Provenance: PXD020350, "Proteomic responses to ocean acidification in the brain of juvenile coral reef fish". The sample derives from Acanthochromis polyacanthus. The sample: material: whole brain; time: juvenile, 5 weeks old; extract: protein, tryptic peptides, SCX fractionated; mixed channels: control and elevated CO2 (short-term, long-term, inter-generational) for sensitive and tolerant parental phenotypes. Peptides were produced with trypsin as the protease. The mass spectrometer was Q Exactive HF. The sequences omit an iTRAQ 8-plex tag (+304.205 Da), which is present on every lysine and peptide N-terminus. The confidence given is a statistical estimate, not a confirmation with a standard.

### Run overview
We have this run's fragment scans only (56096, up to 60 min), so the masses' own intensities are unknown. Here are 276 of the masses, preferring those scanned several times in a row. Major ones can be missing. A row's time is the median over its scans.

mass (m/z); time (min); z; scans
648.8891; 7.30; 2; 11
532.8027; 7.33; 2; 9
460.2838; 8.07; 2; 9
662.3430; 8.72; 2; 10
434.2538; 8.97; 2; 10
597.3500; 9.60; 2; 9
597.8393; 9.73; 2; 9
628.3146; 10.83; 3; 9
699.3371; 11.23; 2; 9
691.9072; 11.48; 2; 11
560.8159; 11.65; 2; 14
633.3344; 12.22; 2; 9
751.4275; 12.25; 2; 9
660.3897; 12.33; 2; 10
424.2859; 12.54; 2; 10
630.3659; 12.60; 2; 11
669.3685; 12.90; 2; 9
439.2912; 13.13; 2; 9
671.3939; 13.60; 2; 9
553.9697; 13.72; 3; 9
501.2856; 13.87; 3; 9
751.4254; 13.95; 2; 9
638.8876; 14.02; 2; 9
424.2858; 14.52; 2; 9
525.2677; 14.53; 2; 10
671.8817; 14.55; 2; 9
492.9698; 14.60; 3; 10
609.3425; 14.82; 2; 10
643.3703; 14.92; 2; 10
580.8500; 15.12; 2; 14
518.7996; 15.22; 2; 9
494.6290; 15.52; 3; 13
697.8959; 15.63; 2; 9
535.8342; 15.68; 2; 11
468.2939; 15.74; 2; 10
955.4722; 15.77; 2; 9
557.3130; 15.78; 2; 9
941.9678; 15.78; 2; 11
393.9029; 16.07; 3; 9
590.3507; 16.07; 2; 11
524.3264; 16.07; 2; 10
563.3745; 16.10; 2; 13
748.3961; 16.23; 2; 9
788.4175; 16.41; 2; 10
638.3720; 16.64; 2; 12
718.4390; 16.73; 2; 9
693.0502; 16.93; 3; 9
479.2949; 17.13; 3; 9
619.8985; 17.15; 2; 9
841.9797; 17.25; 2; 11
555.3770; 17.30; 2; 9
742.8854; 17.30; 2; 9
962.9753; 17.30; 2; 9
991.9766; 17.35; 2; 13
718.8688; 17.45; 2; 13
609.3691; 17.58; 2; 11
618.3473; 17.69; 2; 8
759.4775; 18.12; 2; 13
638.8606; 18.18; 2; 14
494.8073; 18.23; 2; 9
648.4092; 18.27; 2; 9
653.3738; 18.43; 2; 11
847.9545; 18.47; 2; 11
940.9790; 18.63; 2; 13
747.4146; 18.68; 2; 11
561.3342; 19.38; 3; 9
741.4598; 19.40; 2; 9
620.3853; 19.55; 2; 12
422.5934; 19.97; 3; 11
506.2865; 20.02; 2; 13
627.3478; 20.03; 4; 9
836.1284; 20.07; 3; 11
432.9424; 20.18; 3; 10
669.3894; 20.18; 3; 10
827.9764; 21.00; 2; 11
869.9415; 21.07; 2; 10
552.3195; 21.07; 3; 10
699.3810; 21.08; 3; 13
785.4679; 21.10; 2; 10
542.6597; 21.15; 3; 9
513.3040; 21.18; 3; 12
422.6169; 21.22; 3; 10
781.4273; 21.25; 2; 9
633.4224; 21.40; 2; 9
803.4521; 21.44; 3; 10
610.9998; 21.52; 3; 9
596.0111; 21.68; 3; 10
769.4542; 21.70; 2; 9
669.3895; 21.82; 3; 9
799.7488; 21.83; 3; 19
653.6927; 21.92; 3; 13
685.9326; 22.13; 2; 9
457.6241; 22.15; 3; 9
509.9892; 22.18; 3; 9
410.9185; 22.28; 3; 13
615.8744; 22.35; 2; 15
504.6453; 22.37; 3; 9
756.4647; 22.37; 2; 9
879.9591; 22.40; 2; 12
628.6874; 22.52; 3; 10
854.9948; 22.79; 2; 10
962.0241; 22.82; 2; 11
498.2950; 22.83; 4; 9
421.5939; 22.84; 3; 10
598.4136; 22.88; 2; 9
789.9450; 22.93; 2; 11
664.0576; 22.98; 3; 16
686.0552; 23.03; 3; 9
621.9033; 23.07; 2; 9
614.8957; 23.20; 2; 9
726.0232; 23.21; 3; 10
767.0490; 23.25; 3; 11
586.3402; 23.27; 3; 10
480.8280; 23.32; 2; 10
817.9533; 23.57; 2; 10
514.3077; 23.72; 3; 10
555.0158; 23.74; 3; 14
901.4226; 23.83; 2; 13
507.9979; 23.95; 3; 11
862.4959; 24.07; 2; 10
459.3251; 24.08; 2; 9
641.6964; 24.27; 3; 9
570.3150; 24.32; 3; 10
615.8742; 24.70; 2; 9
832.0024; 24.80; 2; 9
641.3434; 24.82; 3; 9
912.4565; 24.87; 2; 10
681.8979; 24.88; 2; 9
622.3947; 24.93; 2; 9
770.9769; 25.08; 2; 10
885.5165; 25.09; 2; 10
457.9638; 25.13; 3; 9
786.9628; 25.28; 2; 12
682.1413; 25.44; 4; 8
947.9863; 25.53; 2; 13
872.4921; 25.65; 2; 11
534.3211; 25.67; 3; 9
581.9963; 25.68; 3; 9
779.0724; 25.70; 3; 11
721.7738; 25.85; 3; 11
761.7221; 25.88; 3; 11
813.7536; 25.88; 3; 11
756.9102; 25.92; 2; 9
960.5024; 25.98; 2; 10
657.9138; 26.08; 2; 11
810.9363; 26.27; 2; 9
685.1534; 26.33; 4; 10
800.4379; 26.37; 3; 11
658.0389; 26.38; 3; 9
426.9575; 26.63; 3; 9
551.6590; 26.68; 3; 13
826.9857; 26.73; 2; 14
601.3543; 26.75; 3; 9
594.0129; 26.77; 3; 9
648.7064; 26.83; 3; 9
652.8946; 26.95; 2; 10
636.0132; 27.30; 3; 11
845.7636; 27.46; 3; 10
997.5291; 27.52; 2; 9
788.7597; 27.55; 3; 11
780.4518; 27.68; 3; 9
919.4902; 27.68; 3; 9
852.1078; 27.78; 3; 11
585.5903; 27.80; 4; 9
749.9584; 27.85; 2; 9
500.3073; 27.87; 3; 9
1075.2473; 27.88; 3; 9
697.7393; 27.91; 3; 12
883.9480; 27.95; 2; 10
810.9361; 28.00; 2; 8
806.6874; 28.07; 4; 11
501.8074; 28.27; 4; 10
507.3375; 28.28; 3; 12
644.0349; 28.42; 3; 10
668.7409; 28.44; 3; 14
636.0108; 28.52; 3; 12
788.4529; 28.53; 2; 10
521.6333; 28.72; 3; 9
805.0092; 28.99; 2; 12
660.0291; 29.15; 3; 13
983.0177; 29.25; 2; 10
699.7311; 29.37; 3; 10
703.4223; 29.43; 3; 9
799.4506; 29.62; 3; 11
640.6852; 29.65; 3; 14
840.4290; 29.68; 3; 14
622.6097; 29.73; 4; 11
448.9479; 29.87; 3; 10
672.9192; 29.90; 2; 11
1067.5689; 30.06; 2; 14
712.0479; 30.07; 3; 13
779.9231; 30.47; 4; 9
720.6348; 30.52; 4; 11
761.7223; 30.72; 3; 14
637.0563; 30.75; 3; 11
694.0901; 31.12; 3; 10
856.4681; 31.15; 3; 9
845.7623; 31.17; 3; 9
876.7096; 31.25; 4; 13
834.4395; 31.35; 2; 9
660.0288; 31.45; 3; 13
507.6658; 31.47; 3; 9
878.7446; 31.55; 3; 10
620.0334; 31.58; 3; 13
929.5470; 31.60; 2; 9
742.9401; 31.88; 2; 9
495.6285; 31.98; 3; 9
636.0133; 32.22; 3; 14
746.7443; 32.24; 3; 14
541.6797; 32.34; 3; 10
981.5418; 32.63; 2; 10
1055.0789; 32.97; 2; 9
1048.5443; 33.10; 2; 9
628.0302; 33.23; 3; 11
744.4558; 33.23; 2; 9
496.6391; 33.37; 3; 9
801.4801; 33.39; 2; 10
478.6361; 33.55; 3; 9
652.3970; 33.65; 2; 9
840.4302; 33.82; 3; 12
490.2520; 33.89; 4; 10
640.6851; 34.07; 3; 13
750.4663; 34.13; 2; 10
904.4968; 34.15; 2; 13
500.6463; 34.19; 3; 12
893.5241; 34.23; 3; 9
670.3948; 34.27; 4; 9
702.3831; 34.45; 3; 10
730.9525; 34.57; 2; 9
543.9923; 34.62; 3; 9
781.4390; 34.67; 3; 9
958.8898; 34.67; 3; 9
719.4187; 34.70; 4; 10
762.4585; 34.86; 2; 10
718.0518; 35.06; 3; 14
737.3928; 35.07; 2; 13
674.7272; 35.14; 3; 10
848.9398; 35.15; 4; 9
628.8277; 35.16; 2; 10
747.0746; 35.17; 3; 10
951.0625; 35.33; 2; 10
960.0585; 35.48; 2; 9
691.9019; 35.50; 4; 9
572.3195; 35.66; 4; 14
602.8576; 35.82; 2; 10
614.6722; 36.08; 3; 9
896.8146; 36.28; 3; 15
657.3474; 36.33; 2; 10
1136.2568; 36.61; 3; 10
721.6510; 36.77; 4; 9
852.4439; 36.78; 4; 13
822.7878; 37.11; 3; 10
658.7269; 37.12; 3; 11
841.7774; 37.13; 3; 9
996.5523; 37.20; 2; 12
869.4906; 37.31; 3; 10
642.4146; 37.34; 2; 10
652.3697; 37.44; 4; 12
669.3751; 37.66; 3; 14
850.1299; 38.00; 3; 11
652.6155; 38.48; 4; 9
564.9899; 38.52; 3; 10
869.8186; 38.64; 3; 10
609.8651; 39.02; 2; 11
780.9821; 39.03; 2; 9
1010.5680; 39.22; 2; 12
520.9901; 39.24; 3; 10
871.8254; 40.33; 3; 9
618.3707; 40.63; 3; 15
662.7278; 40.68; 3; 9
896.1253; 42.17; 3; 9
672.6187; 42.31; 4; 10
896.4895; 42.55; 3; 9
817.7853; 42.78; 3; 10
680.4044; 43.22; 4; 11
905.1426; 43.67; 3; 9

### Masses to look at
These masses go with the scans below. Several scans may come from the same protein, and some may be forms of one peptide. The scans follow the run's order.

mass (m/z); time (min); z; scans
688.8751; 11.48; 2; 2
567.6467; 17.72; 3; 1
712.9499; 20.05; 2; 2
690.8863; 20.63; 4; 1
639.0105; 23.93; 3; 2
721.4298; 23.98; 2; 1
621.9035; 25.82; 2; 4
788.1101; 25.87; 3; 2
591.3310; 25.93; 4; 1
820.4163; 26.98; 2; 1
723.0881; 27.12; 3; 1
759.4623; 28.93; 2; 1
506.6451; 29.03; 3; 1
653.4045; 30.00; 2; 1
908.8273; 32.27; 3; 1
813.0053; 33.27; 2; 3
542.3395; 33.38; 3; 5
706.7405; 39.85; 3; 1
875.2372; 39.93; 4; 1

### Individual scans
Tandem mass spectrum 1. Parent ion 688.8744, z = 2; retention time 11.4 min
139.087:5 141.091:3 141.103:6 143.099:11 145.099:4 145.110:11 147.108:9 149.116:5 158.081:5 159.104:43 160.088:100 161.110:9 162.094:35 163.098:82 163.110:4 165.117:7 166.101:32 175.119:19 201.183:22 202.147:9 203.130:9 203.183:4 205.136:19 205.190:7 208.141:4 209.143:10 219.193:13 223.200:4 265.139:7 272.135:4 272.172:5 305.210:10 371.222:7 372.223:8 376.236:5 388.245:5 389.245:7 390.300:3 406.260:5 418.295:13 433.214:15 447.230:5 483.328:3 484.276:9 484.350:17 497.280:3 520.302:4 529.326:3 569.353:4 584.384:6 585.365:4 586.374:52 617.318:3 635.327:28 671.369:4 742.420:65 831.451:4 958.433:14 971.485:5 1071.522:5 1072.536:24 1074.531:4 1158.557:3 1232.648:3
Candidate: none found

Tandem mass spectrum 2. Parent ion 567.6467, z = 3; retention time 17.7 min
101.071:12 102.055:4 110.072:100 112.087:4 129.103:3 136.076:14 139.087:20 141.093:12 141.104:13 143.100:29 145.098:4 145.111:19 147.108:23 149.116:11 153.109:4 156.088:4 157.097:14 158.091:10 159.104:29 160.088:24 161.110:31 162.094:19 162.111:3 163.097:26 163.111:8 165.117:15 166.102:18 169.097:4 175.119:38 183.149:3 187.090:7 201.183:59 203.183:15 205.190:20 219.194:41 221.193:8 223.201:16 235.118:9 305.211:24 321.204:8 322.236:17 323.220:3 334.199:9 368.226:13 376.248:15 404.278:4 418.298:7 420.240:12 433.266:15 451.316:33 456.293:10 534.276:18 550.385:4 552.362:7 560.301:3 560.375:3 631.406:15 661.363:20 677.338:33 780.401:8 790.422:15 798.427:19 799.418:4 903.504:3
Candidate: QEDIIHTANLSR 95%
Source protein: Talin 2a (A0A3Q1FCU0)
Matched peaks: 175.12 is y1+, 661.36 is y6+, 798.43 is y7+, 433.27 is b1+, 677.34 is b3+, 790.42 is b4+, 903.50 is b5+, 158.09 is y1-NH3+, 780.40 is y7-H2O+, 101.07 is imm(Q), 102.06 is imm(E), 110.07 is imm(H), 112.09 is imm(R-NH3), 305.21 is whole tag

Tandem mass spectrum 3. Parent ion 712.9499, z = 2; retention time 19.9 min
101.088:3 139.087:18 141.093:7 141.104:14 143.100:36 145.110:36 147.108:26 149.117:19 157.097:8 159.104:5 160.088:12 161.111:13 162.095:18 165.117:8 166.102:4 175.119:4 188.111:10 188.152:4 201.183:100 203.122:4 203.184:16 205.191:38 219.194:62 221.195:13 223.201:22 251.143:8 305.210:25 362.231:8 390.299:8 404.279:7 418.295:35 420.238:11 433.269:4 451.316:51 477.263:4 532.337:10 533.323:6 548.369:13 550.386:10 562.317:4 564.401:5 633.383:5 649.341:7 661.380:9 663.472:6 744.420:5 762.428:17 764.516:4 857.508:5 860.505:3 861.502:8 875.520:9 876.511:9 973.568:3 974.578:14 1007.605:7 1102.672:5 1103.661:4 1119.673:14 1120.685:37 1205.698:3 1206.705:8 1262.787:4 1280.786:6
Candidate: LNETIVK 99%
Source protein: 26S proteasome non-ATPase regulatory subunit 14 (A0A3Q1F0N6)
Matched peaks: 451.32 is y1+, 550.39 is y2+, 663.47 is y3+, 764.52 is y4+, 1007.61 is y6+, 418.30 is b1+, 532.34 is b2+, 661.38 is b3+, 762.43 is b4+, 974.58 is b6+, 744.42 is b4-H2O+, 857.51 is b5-H2O+, 390.30 is a1+, 633.38 is a3+, 305.21 is whole tag

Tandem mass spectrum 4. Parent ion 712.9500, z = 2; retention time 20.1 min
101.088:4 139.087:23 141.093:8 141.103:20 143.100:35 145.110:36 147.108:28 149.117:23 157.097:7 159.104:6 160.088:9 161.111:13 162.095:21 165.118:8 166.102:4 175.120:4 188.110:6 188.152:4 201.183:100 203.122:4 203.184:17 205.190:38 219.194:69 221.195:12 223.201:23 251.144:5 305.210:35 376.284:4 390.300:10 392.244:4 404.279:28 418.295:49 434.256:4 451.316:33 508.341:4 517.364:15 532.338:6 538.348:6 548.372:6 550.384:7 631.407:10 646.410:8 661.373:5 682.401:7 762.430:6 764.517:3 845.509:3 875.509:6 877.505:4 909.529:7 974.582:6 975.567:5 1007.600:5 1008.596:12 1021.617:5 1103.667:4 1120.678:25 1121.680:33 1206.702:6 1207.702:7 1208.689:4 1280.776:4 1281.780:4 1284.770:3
Same precursor as scan 3 and at about the same time. Shared peaks include that scan's b2+, b3+, b4+, b6+, y1+, y2+, y4+ and y6+.
Candidate: LNETIVK 90%
Source protein: 26S proteasome non-ATPase regulatory subunit 14 (A0A3Q1F0N6)
Matched peaks: 451.32 is y1+, 550.38 is y2+, 764.52 is y4+, 1007.60 is y6+, 418.30 is b1+, 532.34 is b2+, 661.37 is b3+, 762.43 is b4+, 875.51 is b5+, 974.58 is b6+, 390.30 is a1+, 305.21 is whole tag

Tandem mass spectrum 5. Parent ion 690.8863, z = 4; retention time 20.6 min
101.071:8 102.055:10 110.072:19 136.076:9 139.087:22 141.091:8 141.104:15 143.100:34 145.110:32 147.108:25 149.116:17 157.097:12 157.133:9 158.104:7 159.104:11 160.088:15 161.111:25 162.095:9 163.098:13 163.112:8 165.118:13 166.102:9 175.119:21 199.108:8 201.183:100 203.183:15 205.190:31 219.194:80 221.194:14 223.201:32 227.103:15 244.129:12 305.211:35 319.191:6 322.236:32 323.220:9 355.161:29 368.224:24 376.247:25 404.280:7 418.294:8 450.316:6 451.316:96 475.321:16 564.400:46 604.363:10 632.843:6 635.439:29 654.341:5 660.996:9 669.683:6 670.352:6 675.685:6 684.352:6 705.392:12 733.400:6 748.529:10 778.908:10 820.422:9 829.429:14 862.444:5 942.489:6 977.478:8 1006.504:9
Candidate: AVEEEDKM(ox)TPEQLAIK via the M+1 peak 98%
Source protein: 26S proteasome non-ATPase regulatory subunit 14 (A0A3Q1F0N6)
Matched peaks: 451.32 is y1+, 564.40 is y2+, 635.44 is y3+, 748.53 is y4+, 376.25 is b1+, 475.32 is b2+, 604.36 is b3+, 733.40 is b4+, 862.44 is b5+, 977.48 is b6+, 705.39 is b7++, 778.91 is b8++, 829.43 is b9++, 942.49 is b11++, 1006.50 is b12++, 820.42 is b9-H2O++, 355.16 is PEQ internal, 101.07 is imm(Q), 102.06 is imm(E), 305.21 is whole tag

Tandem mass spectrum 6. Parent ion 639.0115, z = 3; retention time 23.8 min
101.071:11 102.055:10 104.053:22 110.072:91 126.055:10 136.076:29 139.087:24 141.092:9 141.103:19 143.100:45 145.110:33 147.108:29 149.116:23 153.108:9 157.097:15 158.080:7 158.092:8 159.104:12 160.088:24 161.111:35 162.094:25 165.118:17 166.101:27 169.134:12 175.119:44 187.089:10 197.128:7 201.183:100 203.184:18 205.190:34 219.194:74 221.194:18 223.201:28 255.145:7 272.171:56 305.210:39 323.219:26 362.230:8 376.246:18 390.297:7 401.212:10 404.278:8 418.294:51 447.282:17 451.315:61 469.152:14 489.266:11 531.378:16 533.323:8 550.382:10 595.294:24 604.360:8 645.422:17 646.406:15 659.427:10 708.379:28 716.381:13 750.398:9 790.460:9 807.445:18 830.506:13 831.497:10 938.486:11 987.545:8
Candidate: LINANM(ox)MVLGHEPR 98%
Source protein: 26S proteasome non-ATPase regulatory subunit 14 (A0A3Q1F0N6)
Matched peaks: 175.12 is y1+, 272.17 is y2+, 401.21 is y3+, 595.29 is y5+, 708.38 is y6+, 807.45 is y7+, 938.49 is y8+, 418.29 is b1+, 531.38 is b2+, 645.42 is b3+, 830.51 is b5+, 158.09 is y1-NH3+, 255.15 is y2-NH3+, 390.30 is a1+, 102.06 is imm(E), 104.05 is imm(M), 110.07 is imm(H), 305.21 is whole tag

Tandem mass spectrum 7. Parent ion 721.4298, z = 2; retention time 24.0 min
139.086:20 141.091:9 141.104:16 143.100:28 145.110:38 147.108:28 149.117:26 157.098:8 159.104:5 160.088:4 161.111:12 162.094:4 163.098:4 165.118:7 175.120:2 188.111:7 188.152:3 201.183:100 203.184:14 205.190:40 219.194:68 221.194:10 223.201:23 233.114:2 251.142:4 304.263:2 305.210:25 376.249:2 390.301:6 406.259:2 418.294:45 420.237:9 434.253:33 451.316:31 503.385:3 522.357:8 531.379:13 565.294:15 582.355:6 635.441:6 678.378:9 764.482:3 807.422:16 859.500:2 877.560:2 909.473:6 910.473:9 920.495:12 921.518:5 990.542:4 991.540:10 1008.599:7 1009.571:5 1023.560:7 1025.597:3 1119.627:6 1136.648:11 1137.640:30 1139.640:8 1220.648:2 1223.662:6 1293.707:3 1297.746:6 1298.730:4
Candidate: EMLELAK 99%
Source protein: 26S proteasome non-ATPase regulatory subunit 14 (A0A3Q1F0N6)
Matched peaks: 451.32 is y1+, 522.36 is y2+, 635.44 is y3+, 764.48 is y4+, 877.56 is y5+, 1008.60 is y6+, 434.25 is b1+, 565.29 is b2+, 678.38 is b3+, 807.42 is b4+, 920.50 is b5+, 991.54 is b6+, 406.26 is a1+, 305.21 is whole tag

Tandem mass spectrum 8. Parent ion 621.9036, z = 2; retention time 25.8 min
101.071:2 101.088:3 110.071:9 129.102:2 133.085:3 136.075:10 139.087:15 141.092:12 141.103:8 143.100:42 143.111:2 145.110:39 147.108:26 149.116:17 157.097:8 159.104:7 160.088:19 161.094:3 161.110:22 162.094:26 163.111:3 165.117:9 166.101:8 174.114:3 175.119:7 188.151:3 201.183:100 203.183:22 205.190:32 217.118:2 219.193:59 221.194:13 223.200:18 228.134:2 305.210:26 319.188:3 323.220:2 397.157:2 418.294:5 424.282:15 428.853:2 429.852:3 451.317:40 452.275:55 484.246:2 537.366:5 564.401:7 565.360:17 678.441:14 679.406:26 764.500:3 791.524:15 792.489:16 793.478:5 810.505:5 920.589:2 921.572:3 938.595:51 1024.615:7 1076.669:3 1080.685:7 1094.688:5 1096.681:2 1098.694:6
Candidate: no reliable match

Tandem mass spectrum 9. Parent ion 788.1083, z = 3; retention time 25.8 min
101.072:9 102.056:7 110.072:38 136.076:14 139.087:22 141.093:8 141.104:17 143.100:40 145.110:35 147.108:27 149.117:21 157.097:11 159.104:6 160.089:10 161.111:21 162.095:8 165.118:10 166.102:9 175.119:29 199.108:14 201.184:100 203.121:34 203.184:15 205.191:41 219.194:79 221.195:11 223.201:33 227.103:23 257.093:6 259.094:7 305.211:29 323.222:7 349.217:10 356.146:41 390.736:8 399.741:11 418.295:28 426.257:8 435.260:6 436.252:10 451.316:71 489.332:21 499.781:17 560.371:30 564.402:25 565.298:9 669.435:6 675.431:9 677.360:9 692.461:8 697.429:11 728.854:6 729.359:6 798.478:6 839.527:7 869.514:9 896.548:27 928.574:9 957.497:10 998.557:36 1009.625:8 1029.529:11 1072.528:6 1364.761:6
Candidate: LAAHTAEPEEIGFQIK 99%
Source protein: Talin 2a (A0A3Q1FCU0)
Matched peaks: 451.32 is y1+, 564.40 is y2+, 692.46 is y3+, 839.53 is y4+, 896.55 is y5+, 1009.63 is y6+, 1364.76 is y9+, 418.30 is b1+, 489.33 is b2+, 560.37 is b3+, 697.43 is b4+, 349.22 is b4++, 798.48 is b5+, 399.74 is b5++, 869.51 is b6+, 435.26 is b6++, 998.56 is b7+, 499.78 is b7++, 675.43 is y3-NH3+, 390.74 is b5-H2O++, 426.26 is b6-H2O++, 669.44 is a4+, 356.15 is EPE internal, 101.07 is imm(Q), 102.06 is imm(E), 110.07 is imm(H), 305.21 is whole tag

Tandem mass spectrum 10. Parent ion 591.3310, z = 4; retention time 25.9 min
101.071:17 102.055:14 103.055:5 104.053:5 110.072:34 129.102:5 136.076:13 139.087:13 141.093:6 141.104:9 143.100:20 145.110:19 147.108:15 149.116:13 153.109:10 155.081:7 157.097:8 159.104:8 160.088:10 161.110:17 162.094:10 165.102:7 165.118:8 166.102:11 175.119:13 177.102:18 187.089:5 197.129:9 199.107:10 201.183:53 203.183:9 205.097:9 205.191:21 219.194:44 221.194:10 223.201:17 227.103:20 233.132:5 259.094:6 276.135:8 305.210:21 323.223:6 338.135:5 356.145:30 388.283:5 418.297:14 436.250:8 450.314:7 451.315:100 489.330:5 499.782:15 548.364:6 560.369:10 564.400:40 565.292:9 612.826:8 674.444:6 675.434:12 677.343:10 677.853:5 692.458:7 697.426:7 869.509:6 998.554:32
Same neutral mass as scan 9, in a different charge state and at about the same time. The peaks in common include that scan's b3+, b4+, b6+, b7+, b7++, y1+, y2+ and y3+.
Candidate: LAAHTAEPEEIGFQIK 90%
Source protein: Talin 2a (A0A3Q1FCU0)
Matched peaks: 451.32 is y1+, 564.40 is y2+, 692.46 is y3+, 418.30 is b1+, 489.33 is b2+, 560.37 is b3+, 697.43 is b4+, 869.51 is b6+, 998.55 is b7+, 499.78 is b7++, 612.83 is b9++, 677.34 is b10++, 674.44 is y3-H2O+, 675.43 is y3-NH3+, 338.14 is EPE-H2O internal, 356.15 is EPE internal, 101.07 is imm(Q), 102.06 is imm(E), 110.07 is imm(H), 305.21 is whole tag

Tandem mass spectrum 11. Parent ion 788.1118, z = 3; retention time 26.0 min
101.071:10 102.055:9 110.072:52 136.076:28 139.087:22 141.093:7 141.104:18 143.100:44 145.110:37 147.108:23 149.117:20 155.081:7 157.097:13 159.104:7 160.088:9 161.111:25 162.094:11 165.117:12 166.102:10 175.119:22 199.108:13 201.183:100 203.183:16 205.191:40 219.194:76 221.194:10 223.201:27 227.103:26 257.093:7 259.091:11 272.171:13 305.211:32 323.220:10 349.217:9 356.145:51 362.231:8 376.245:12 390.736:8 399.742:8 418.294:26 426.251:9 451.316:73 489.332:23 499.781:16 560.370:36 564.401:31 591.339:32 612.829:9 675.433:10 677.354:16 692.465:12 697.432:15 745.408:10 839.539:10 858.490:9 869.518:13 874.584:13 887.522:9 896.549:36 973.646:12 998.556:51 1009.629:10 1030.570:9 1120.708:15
Same precursor as scan 9 and at about the same time. The peaks in common include that scan's b7+, b7++, y1+, y2+, y3+, y4+, y5+ and y6+.
Candidate: LAAHTAEPEEIGFQIK 99%
Source protein: Talin 2a (A0A3Q1FCU0)
Matched peaks: 451.32 is y1+, 564.40 is y2+, 692.47 is y3+, 839.54 is y4+, 896.55 is y5+, 1009.63 is y6+, 418.29 is b1+, 489.33 is b2+, 560.37 is b3+, 697.43 is b4+, 349.22 is b4++, 399.74 is b5++, 869.52 is b6+, 998.56 is b7+, 499.78 is b7++, 612.83 is b9++, 677.35 is b10++, 675.43 is y3-NH3+, 390.74 is b5-H2O++, 426.25 is b6-H2O++, 356.15 is EPE internal, 101.07 is imm(Q), 102.06 is imm(E), 110.07 is imm(H), 305.21 is whole tag

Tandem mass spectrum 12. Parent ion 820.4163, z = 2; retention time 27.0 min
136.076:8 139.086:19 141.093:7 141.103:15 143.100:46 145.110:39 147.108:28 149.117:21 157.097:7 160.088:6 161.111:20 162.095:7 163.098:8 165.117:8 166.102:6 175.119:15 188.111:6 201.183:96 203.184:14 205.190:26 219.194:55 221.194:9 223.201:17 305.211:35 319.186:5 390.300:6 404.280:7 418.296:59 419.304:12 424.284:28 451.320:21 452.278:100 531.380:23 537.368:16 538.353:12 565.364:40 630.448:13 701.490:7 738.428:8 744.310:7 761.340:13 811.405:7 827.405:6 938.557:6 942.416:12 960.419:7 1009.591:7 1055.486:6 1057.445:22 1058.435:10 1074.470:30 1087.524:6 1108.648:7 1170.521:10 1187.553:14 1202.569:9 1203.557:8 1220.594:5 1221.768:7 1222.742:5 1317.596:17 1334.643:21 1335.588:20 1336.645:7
Candidate: FLPSELREDDN via the M+1 peak 45%
Source protein: Talin 2a (A0A3Q1FCU0), if the peptide is right
Matched peaks: 761.34 is y6+, 1074.47 is y9+, 1187.55 is y10+, 452.28 is b1+, 565.36 is b2+, 744.31 is y6-NH3+, 1057.45 is y9-NH3+, 1170.52 is y10-NH3+, 424.28 is a1+, 537.37 is a2+, 811.41 is precursor-NH3++, 305.21 is whole tag

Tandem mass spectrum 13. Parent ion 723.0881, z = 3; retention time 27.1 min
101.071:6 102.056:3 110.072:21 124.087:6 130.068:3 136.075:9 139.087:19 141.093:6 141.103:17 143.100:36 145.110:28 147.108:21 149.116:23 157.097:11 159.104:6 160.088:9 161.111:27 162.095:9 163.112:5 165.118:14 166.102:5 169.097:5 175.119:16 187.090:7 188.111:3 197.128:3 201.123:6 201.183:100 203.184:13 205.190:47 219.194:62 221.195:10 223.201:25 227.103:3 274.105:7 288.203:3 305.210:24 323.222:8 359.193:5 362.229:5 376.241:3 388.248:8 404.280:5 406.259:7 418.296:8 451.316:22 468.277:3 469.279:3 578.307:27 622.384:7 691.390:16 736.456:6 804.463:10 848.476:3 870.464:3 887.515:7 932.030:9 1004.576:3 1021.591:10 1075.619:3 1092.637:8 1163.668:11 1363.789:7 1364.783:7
Candidate: TGDIITVAAGLDREK 99%
Source protein: Cadherin 2, type 1, N-cadherin (neuronal) (A0A3Q1G9Q5)
Matched peaks: 451.32 is y1+, 736.46 is y3+, 1021.59 is y6+, 1092.64 is y7+, 1163.67 is y8+, 1363.79 is y10+, 406.26 is b1+, 578.31 is b3+, 691.39 is b4+, 804.46 is b5+, 1004.58 is b7+, 1075.62 is b8+, 887.52 is b6-H2O+, 102.06 is imm(E), 305.21 is whole tag, 1364.78 is y10+ M+1

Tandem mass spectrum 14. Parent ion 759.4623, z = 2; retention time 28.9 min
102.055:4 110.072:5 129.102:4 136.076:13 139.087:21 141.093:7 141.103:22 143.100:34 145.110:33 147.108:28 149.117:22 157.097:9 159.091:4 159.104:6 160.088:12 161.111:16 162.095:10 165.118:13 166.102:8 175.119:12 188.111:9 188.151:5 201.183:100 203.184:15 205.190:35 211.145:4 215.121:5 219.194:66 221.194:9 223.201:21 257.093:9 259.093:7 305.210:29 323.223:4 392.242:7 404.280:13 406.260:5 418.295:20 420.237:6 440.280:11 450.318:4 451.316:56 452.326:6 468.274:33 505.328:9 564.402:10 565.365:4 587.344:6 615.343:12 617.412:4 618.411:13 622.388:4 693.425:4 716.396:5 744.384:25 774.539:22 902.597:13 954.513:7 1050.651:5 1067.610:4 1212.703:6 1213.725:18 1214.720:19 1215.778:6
Candidate: YFEPLIK 99%
Source protein: Talin 2a (A0A3Q1FCU0)
Matched peaks: 451.32 is y1+, 564.40 is y2+, 774.54 is y4+, 1050.65 is y6+, 468.27 is b1+, 615.34 is b2+, 744.38 is b3+, 954.51 is b5+, 1067.61 is b6+, 440.28 is a1+, 587.34 is a2+, 716.40 is a3+, 102.06 is imm(E), 136.08 is imm(Y), 305.21 is whole tag

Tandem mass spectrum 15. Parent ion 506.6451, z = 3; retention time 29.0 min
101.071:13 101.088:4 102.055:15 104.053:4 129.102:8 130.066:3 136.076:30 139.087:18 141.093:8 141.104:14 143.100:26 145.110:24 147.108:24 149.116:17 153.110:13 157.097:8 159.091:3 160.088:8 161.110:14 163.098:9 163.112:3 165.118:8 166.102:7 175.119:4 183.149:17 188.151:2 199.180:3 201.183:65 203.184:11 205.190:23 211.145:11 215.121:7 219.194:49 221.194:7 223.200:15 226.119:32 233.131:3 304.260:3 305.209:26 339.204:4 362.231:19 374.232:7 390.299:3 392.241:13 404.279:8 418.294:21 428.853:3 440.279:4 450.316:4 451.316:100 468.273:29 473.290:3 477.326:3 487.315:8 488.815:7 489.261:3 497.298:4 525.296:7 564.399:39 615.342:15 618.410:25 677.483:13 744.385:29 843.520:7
The same neutral mass as scan 14, in a different charge state and at about the same time. Recurring here: that scan's b1+, b2+, b3+, y1+ and y2+.
Candidate: YFEPLIK 98%
Source protein: Talin 2a (A0A3Q1FCU0)
Matched peaks: 451.32 is y1+, 564.40 is y2+, 677.48 is y3+, 468.27 is b1+, 615.34 is b2+, 744.39 is b3+, 440.28 is a1+, 102.06 is imm(E), 136.08 is imm(Y), 305.21 is whole tag

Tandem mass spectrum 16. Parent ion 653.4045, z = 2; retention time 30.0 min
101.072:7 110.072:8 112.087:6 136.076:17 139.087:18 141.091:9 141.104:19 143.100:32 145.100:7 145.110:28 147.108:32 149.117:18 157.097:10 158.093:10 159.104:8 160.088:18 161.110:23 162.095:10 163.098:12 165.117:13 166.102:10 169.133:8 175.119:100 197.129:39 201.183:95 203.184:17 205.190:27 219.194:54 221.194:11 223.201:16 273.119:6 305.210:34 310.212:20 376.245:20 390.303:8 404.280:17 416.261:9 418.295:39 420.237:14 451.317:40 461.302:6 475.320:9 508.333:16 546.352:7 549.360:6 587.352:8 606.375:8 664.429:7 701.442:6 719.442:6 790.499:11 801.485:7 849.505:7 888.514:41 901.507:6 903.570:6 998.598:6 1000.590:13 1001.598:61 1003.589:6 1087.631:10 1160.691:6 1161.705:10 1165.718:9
Candidate: ISTIAILDR 99%
Source protein: Cadherin 2, type 1, N-cadherin (neuronal) (A0A3Q1G9Q5)
Matched peaks: 175.12 is y1+, 587.35 is y5+, 801.49 is y7+, 888.51 is y8+, 418.30 is b1+, 606.38 is b3+, 790.50 is b5+, 903.57 is b6+, 158.09 is y1-NH3+, 273.12 is y2-NH3+, 701.44 is b4-H2O+, 390.30 is a1+, 112.09 is imm(R-NH3), 305.21 is whole tag

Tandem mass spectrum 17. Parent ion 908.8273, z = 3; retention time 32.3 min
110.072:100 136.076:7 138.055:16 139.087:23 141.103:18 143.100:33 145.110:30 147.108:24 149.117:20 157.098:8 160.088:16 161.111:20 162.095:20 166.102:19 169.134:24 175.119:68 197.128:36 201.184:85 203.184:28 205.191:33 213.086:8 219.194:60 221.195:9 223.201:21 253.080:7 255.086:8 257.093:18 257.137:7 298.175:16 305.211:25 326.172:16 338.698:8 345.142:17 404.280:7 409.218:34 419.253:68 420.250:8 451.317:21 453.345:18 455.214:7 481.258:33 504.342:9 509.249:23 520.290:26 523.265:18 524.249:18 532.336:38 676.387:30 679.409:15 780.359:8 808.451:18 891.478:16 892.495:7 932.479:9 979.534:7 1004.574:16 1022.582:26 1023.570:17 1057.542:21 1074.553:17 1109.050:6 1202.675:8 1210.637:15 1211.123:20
Candidate: none found

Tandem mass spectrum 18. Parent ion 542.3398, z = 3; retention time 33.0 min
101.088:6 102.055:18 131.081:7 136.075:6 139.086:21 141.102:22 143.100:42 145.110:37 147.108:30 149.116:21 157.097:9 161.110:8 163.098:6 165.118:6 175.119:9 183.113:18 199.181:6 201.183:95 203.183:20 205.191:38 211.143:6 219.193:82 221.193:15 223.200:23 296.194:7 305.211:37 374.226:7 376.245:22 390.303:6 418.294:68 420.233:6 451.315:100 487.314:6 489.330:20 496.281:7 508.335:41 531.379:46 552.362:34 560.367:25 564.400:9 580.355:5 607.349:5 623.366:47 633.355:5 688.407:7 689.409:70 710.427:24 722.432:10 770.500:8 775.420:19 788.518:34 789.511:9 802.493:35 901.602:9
Candidate: ALAELISATK 99%
Source protein: Talin 2a (A0A3Q1FCU0)
Matched peaks: 451.32 is y1+, 552.36 is y2+, 710.43 is y4+, 376.25 is b1+, 489.33 is b2+, 560.37 is b3+, 689.41 is b4+, 802.49 is b5+, 102.06 is imm(E), 305.21 is whole tag
Further peaks fit a co-eluting peptide: LILSGLVDGK (3+), giving 508.34 is y2+, 531.38 is b2+, 623.37 is y3+, 722.43 is y4+, 788.52 is b5+, 901.60 is b6+

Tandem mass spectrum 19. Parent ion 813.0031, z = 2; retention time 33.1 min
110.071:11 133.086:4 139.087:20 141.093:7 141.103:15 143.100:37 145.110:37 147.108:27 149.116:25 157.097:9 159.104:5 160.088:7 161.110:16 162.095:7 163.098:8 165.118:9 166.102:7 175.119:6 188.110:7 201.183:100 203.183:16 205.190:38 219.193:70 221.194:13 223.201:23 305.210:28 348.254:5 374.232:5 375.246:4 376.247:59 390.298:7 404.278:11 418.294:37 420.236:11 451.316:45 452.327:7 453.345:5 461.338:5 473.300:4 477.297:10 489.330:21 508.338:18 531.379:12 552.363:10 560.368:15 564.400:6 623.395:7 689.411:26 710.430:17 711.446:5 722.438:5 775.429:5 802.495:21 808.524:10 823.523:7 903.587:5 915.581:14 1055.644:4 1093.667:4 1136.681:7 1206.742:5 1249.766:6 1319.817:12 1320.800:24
Same neutral mass as scan 18, at another charge and at about the same time. Shared peaks include scan 18's b1+, b2+, b3+, b4+, b5+, y1+, y2+ and y4+.
Candidate: ALAELISATK 99%
Source protein: Talin 2a (A0A3Q1FCU0)
Matched peaks: 451.32 is y1+, 552.36 is y2+, 623.40 is y3+, 710.43 is y4+, 823.52 is y5+, 1136.68 is y8+, 1249.77 is y9+, 376.25 is b1+, 489.33 is b2+, 560.37 is b3+, 689.41 is b4+, 802.50 is b5+, 915.58 is b6+, 1055.64 is b8-H2O+, 348.25 is a1+, 461.34 is a2+, 305.21 is whole tag

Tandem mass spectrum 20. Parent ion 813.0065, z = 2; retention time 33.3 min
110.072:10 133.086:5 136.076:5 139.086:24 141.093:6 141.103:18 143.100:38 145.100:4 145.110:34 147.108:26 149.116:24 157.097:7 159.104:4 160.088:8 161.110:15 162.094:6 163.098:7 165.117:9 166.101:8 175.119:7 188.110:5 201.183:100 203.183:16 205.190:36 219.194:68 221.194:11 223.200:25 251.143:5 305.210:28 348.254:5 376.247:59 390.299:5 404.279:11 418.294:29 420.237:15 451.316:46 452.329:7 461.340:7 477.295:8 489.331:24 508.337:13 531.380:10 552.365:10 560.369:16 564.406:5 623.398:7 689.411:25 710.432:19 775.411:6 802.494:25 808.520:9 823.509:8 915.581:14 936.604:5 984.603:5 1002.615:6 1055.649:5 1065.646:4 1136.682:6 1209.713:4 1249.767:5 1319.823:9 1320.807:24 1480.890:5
Same neutral mass as scan 18, at another charge and at about the same time. Recurring here: that scan's b1+, b2+, b3+, b4+, b5+, y1+, y2+ and y4+.
Candidate: ALAELISATK 99%
Source protein: Talin 2a (A0A3Q1FCU0)
Matched peaks: 451.32 is y1+, 552.37 is y2+, 623.40 is y3+, 710.43 is y4+, 823.51 is y5+, 936.60 is y6+, 1065.65 is y7+, 1136.68 is y8+, 1249.77 is y9+, 376.25 is b1+, 489.33 is b2+, 560.37 is b3+, 689.41 is b4+, 802.49 is b5+, 915.58 is b6+, 1002.62 is b7+, 984.60 is b7-H2O+, 1055.65 is b8-H2O+, 348.25 is a1+, 461.34 is a2+, 305.21 is whole tag

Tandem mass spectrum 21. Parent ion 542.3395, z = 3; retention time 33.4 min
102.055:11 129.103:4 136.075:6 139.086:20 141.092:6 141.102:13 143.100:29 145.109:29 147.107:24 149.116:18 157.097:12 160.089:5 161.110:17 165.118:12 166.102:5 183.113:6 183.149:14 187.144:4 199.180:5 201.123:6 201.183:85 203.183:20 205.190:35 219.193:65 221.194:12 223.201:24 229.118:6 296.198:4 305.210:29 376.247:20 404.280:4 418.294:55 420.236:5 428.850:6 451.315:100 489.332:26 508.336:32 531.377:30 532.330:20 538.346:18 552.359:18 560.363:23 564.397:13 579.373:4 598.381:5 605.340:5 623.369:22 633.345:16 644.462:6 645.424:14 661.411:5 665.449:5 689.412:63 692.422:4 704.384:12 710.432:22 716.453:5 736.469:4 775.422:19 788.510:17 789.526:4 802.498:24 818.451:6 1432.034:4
Same precursor as scan 18 and at about the same time. Shared peaks include scan 18's b1+, b2+, b3+, b4+, b5+, y1+, y2+ and y4+.
Candidate: ALAELISATK 99%
Source protein: Talin 2a (A0A3Q1FCU0)
Matched peaks: 451.32 is y1+, 552.36 is y2+, 710.43 is y4+, 376.25 is b1+, 489.33 is b2+, 560.36 is b3+, 689.41 is b4+, 802.50 is b5+, 692.42 is y4-H2O+, 661.41 is a4+, 102.06 is imm(E), 305.21 is whole tag

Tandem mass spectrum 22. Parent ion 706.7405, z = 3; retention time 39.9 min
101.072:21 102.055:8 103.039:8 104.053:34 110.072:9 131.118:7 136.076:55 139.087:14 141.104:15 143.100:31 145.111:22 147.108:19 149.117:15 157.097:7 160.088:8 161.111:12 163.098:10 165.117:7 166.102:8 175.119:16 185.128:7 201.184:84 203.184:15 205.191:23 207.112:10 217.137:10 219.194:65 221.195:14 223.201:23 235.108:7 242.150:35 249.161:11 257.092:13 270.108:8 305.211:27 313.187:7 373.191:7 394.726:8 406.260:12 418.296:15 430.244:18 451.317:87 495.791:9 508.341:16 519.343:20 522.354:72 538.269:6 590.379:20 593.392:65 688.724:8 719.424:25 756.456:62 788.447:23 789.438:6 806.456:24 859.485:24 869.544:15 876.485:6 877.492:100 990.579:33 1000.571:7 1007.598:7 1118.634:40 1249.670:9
Candidate: TLAESALQMLYAAK 99%
Source protein: Talin 2a (A0A3Q1FCU0)
Matched peaks: 451.32 is y1+, 522.35 is y2+, 593.39 is y3+, 756.46 is y4+, 869.54 is y5+, 1000.57 is y6+, 406.26 is b1+, 519.34 is b2+, 590.38 is b3+, 719.42 is b4+, 806.46 is b5+, 877.49 is b6+, 990.58 is b7+, 1118.63 is b8+, 1249.67 is b9+, 788.45 is b5-H2O+, 859.49 is b6-H2O+, 185.13 is LA internal, 207.11 is YA-CO internal, 235.11 is YA internal, 242.15 is LQ internal, 313.19 is ALQ internal, 373.19 is LQM internal, 101.07 is imm(Q), 102.06 is imm(E), 104.05 is imm(M), 136.08 is imm(Y), 305.21 is whole tag

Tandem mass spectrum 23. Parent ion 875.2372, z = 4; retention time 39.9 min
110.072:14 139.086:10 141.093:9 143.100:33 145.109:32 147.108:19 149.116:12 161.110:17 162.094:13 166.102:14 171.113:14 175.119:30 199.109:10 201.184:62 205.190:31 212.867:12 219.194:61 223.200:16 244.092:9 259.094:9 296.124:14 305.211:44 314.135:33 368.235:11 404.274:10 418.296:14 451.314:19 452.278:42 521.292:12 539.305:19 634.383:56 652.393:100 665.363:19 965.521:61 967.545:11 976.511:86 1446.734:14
Candidate: FSIPTDPTTNEGLLTVVKPVDFELTR 90%
Source protein: Cadherin 2, type 1, N-cadherin (neuronal) (A0A3Q1G9Q5)
Matched peaks: 175.12 is y1+, 665.36 is y5+, 976.51 is y8+, 452.28 is b1+, 539.31 is b2+, 652.39 is b3+, 965.52 is b6+, 521.29 is b2-H2O+, 634.38 is b3-H2O+, 171.11 is GL internal, 244.09 is NE internal, 296.12 is PTD-H2O internal, 314.14 is PTD internal, 305.21 is whole tag

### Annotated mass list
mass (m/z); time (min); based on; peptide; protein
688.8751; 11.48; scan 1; no label; -
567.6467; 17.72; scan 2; QEDIIHTANLSR; Talin 2a (A0A3Q1FCU0)
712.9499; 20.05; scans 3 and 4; LNETIVK; 26S proteasome non-ATPase regulatory subunit 14 (A0A3Q1F0N6)
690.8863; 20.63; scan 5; AVEEEDKM(ox)TPEQLAIK via the M+1 peak; 26S proteasome non-ATPase regulatory subunit 14 (A0A3Q1F0N6)
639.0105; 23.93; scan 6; LINANM(ox)MVLGHEPR; 26S proteasome non-ATPase regulatory subunit 14 (A0A3Q1F0N6)
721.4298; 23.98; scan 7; EMLELAK; 26S proteasome non-ATPase regulatory subunit 14 (A0A3Q1F0N6)
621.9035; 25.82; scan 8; no label; -
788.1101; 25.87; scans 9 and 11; LAAHTAEPEEIGFQIK; Talin 2a (A0A3Q1FCU0)
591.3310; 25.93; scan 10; LAAHTAEPEEIGFQIK; Talin 2a (A0A3Q1FCU0)
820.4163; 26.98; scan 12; FLPSELREDDN via the M+1 peak (only a guess); Talin 2a (A0A3Q1FCU0), if the peptide is right
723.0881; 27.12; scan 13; TGDIITVAAGLDREK; Cadherin 2, type 1, N-cadherin (neuronal) (A0A3Q1G9Q5)
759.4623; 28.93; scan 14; YFEPLIK; Talin 2a (A0A3Q1FCU0)
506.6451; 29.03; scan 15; YFEPLIK; Talin 2a (A0A3Q1FCU0)
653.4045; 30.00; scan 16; ISTIAILDR; Cadherin 2, type 1, N-cadherin (neuronal) (A0A3Q1G9Q5)
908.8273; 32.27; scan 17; no label; -
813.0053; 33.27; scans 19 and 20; ALAELISATK; Talin 2a (A0A3Q1FCU0)
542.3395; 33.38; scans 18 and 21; ALAELISATK; Talin 2a (A0A3Q1FCU0)
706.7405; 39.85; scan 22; TLAESALQMLYAAK; Talin 2a (A0A3Q1FCU0)
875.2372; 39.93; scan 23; FSIPTDPTTNEGLLTVVKPVDFELTR; Cadherin 2, type 1, N-cadherin (neuronal) (A0A3Q1G9Q5)

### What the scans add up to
- Scans 2, 9, 10, 11, 14, 15, 18, 19, 20, 21 and 22: 5 peptides of Talin 2a (A0A3Q1FCU0). These scans cover residues 1739-1745, 1769-1782, 1903-1918, 2091-2100 and 2199-2210 of its 2542 residues. Scan 12 may belong here too.
- Scans 3, 4, 5, 6 and 7: 4 peptides of 26S proteasome non-ATPase regulatory subunit 14 (A0A3Q1F0N6). These scans cover residues 162-175, 240-253 and 258-273 of its 310 residues.
- Scans 13, 16 and 23: 3 peptides of Cadherin 2, type 1, N-cadherin (neuronal) (A0A3Q1G9Q5). These scans cover residues 338-352, 442-467 and 564-572 of its 916 residues.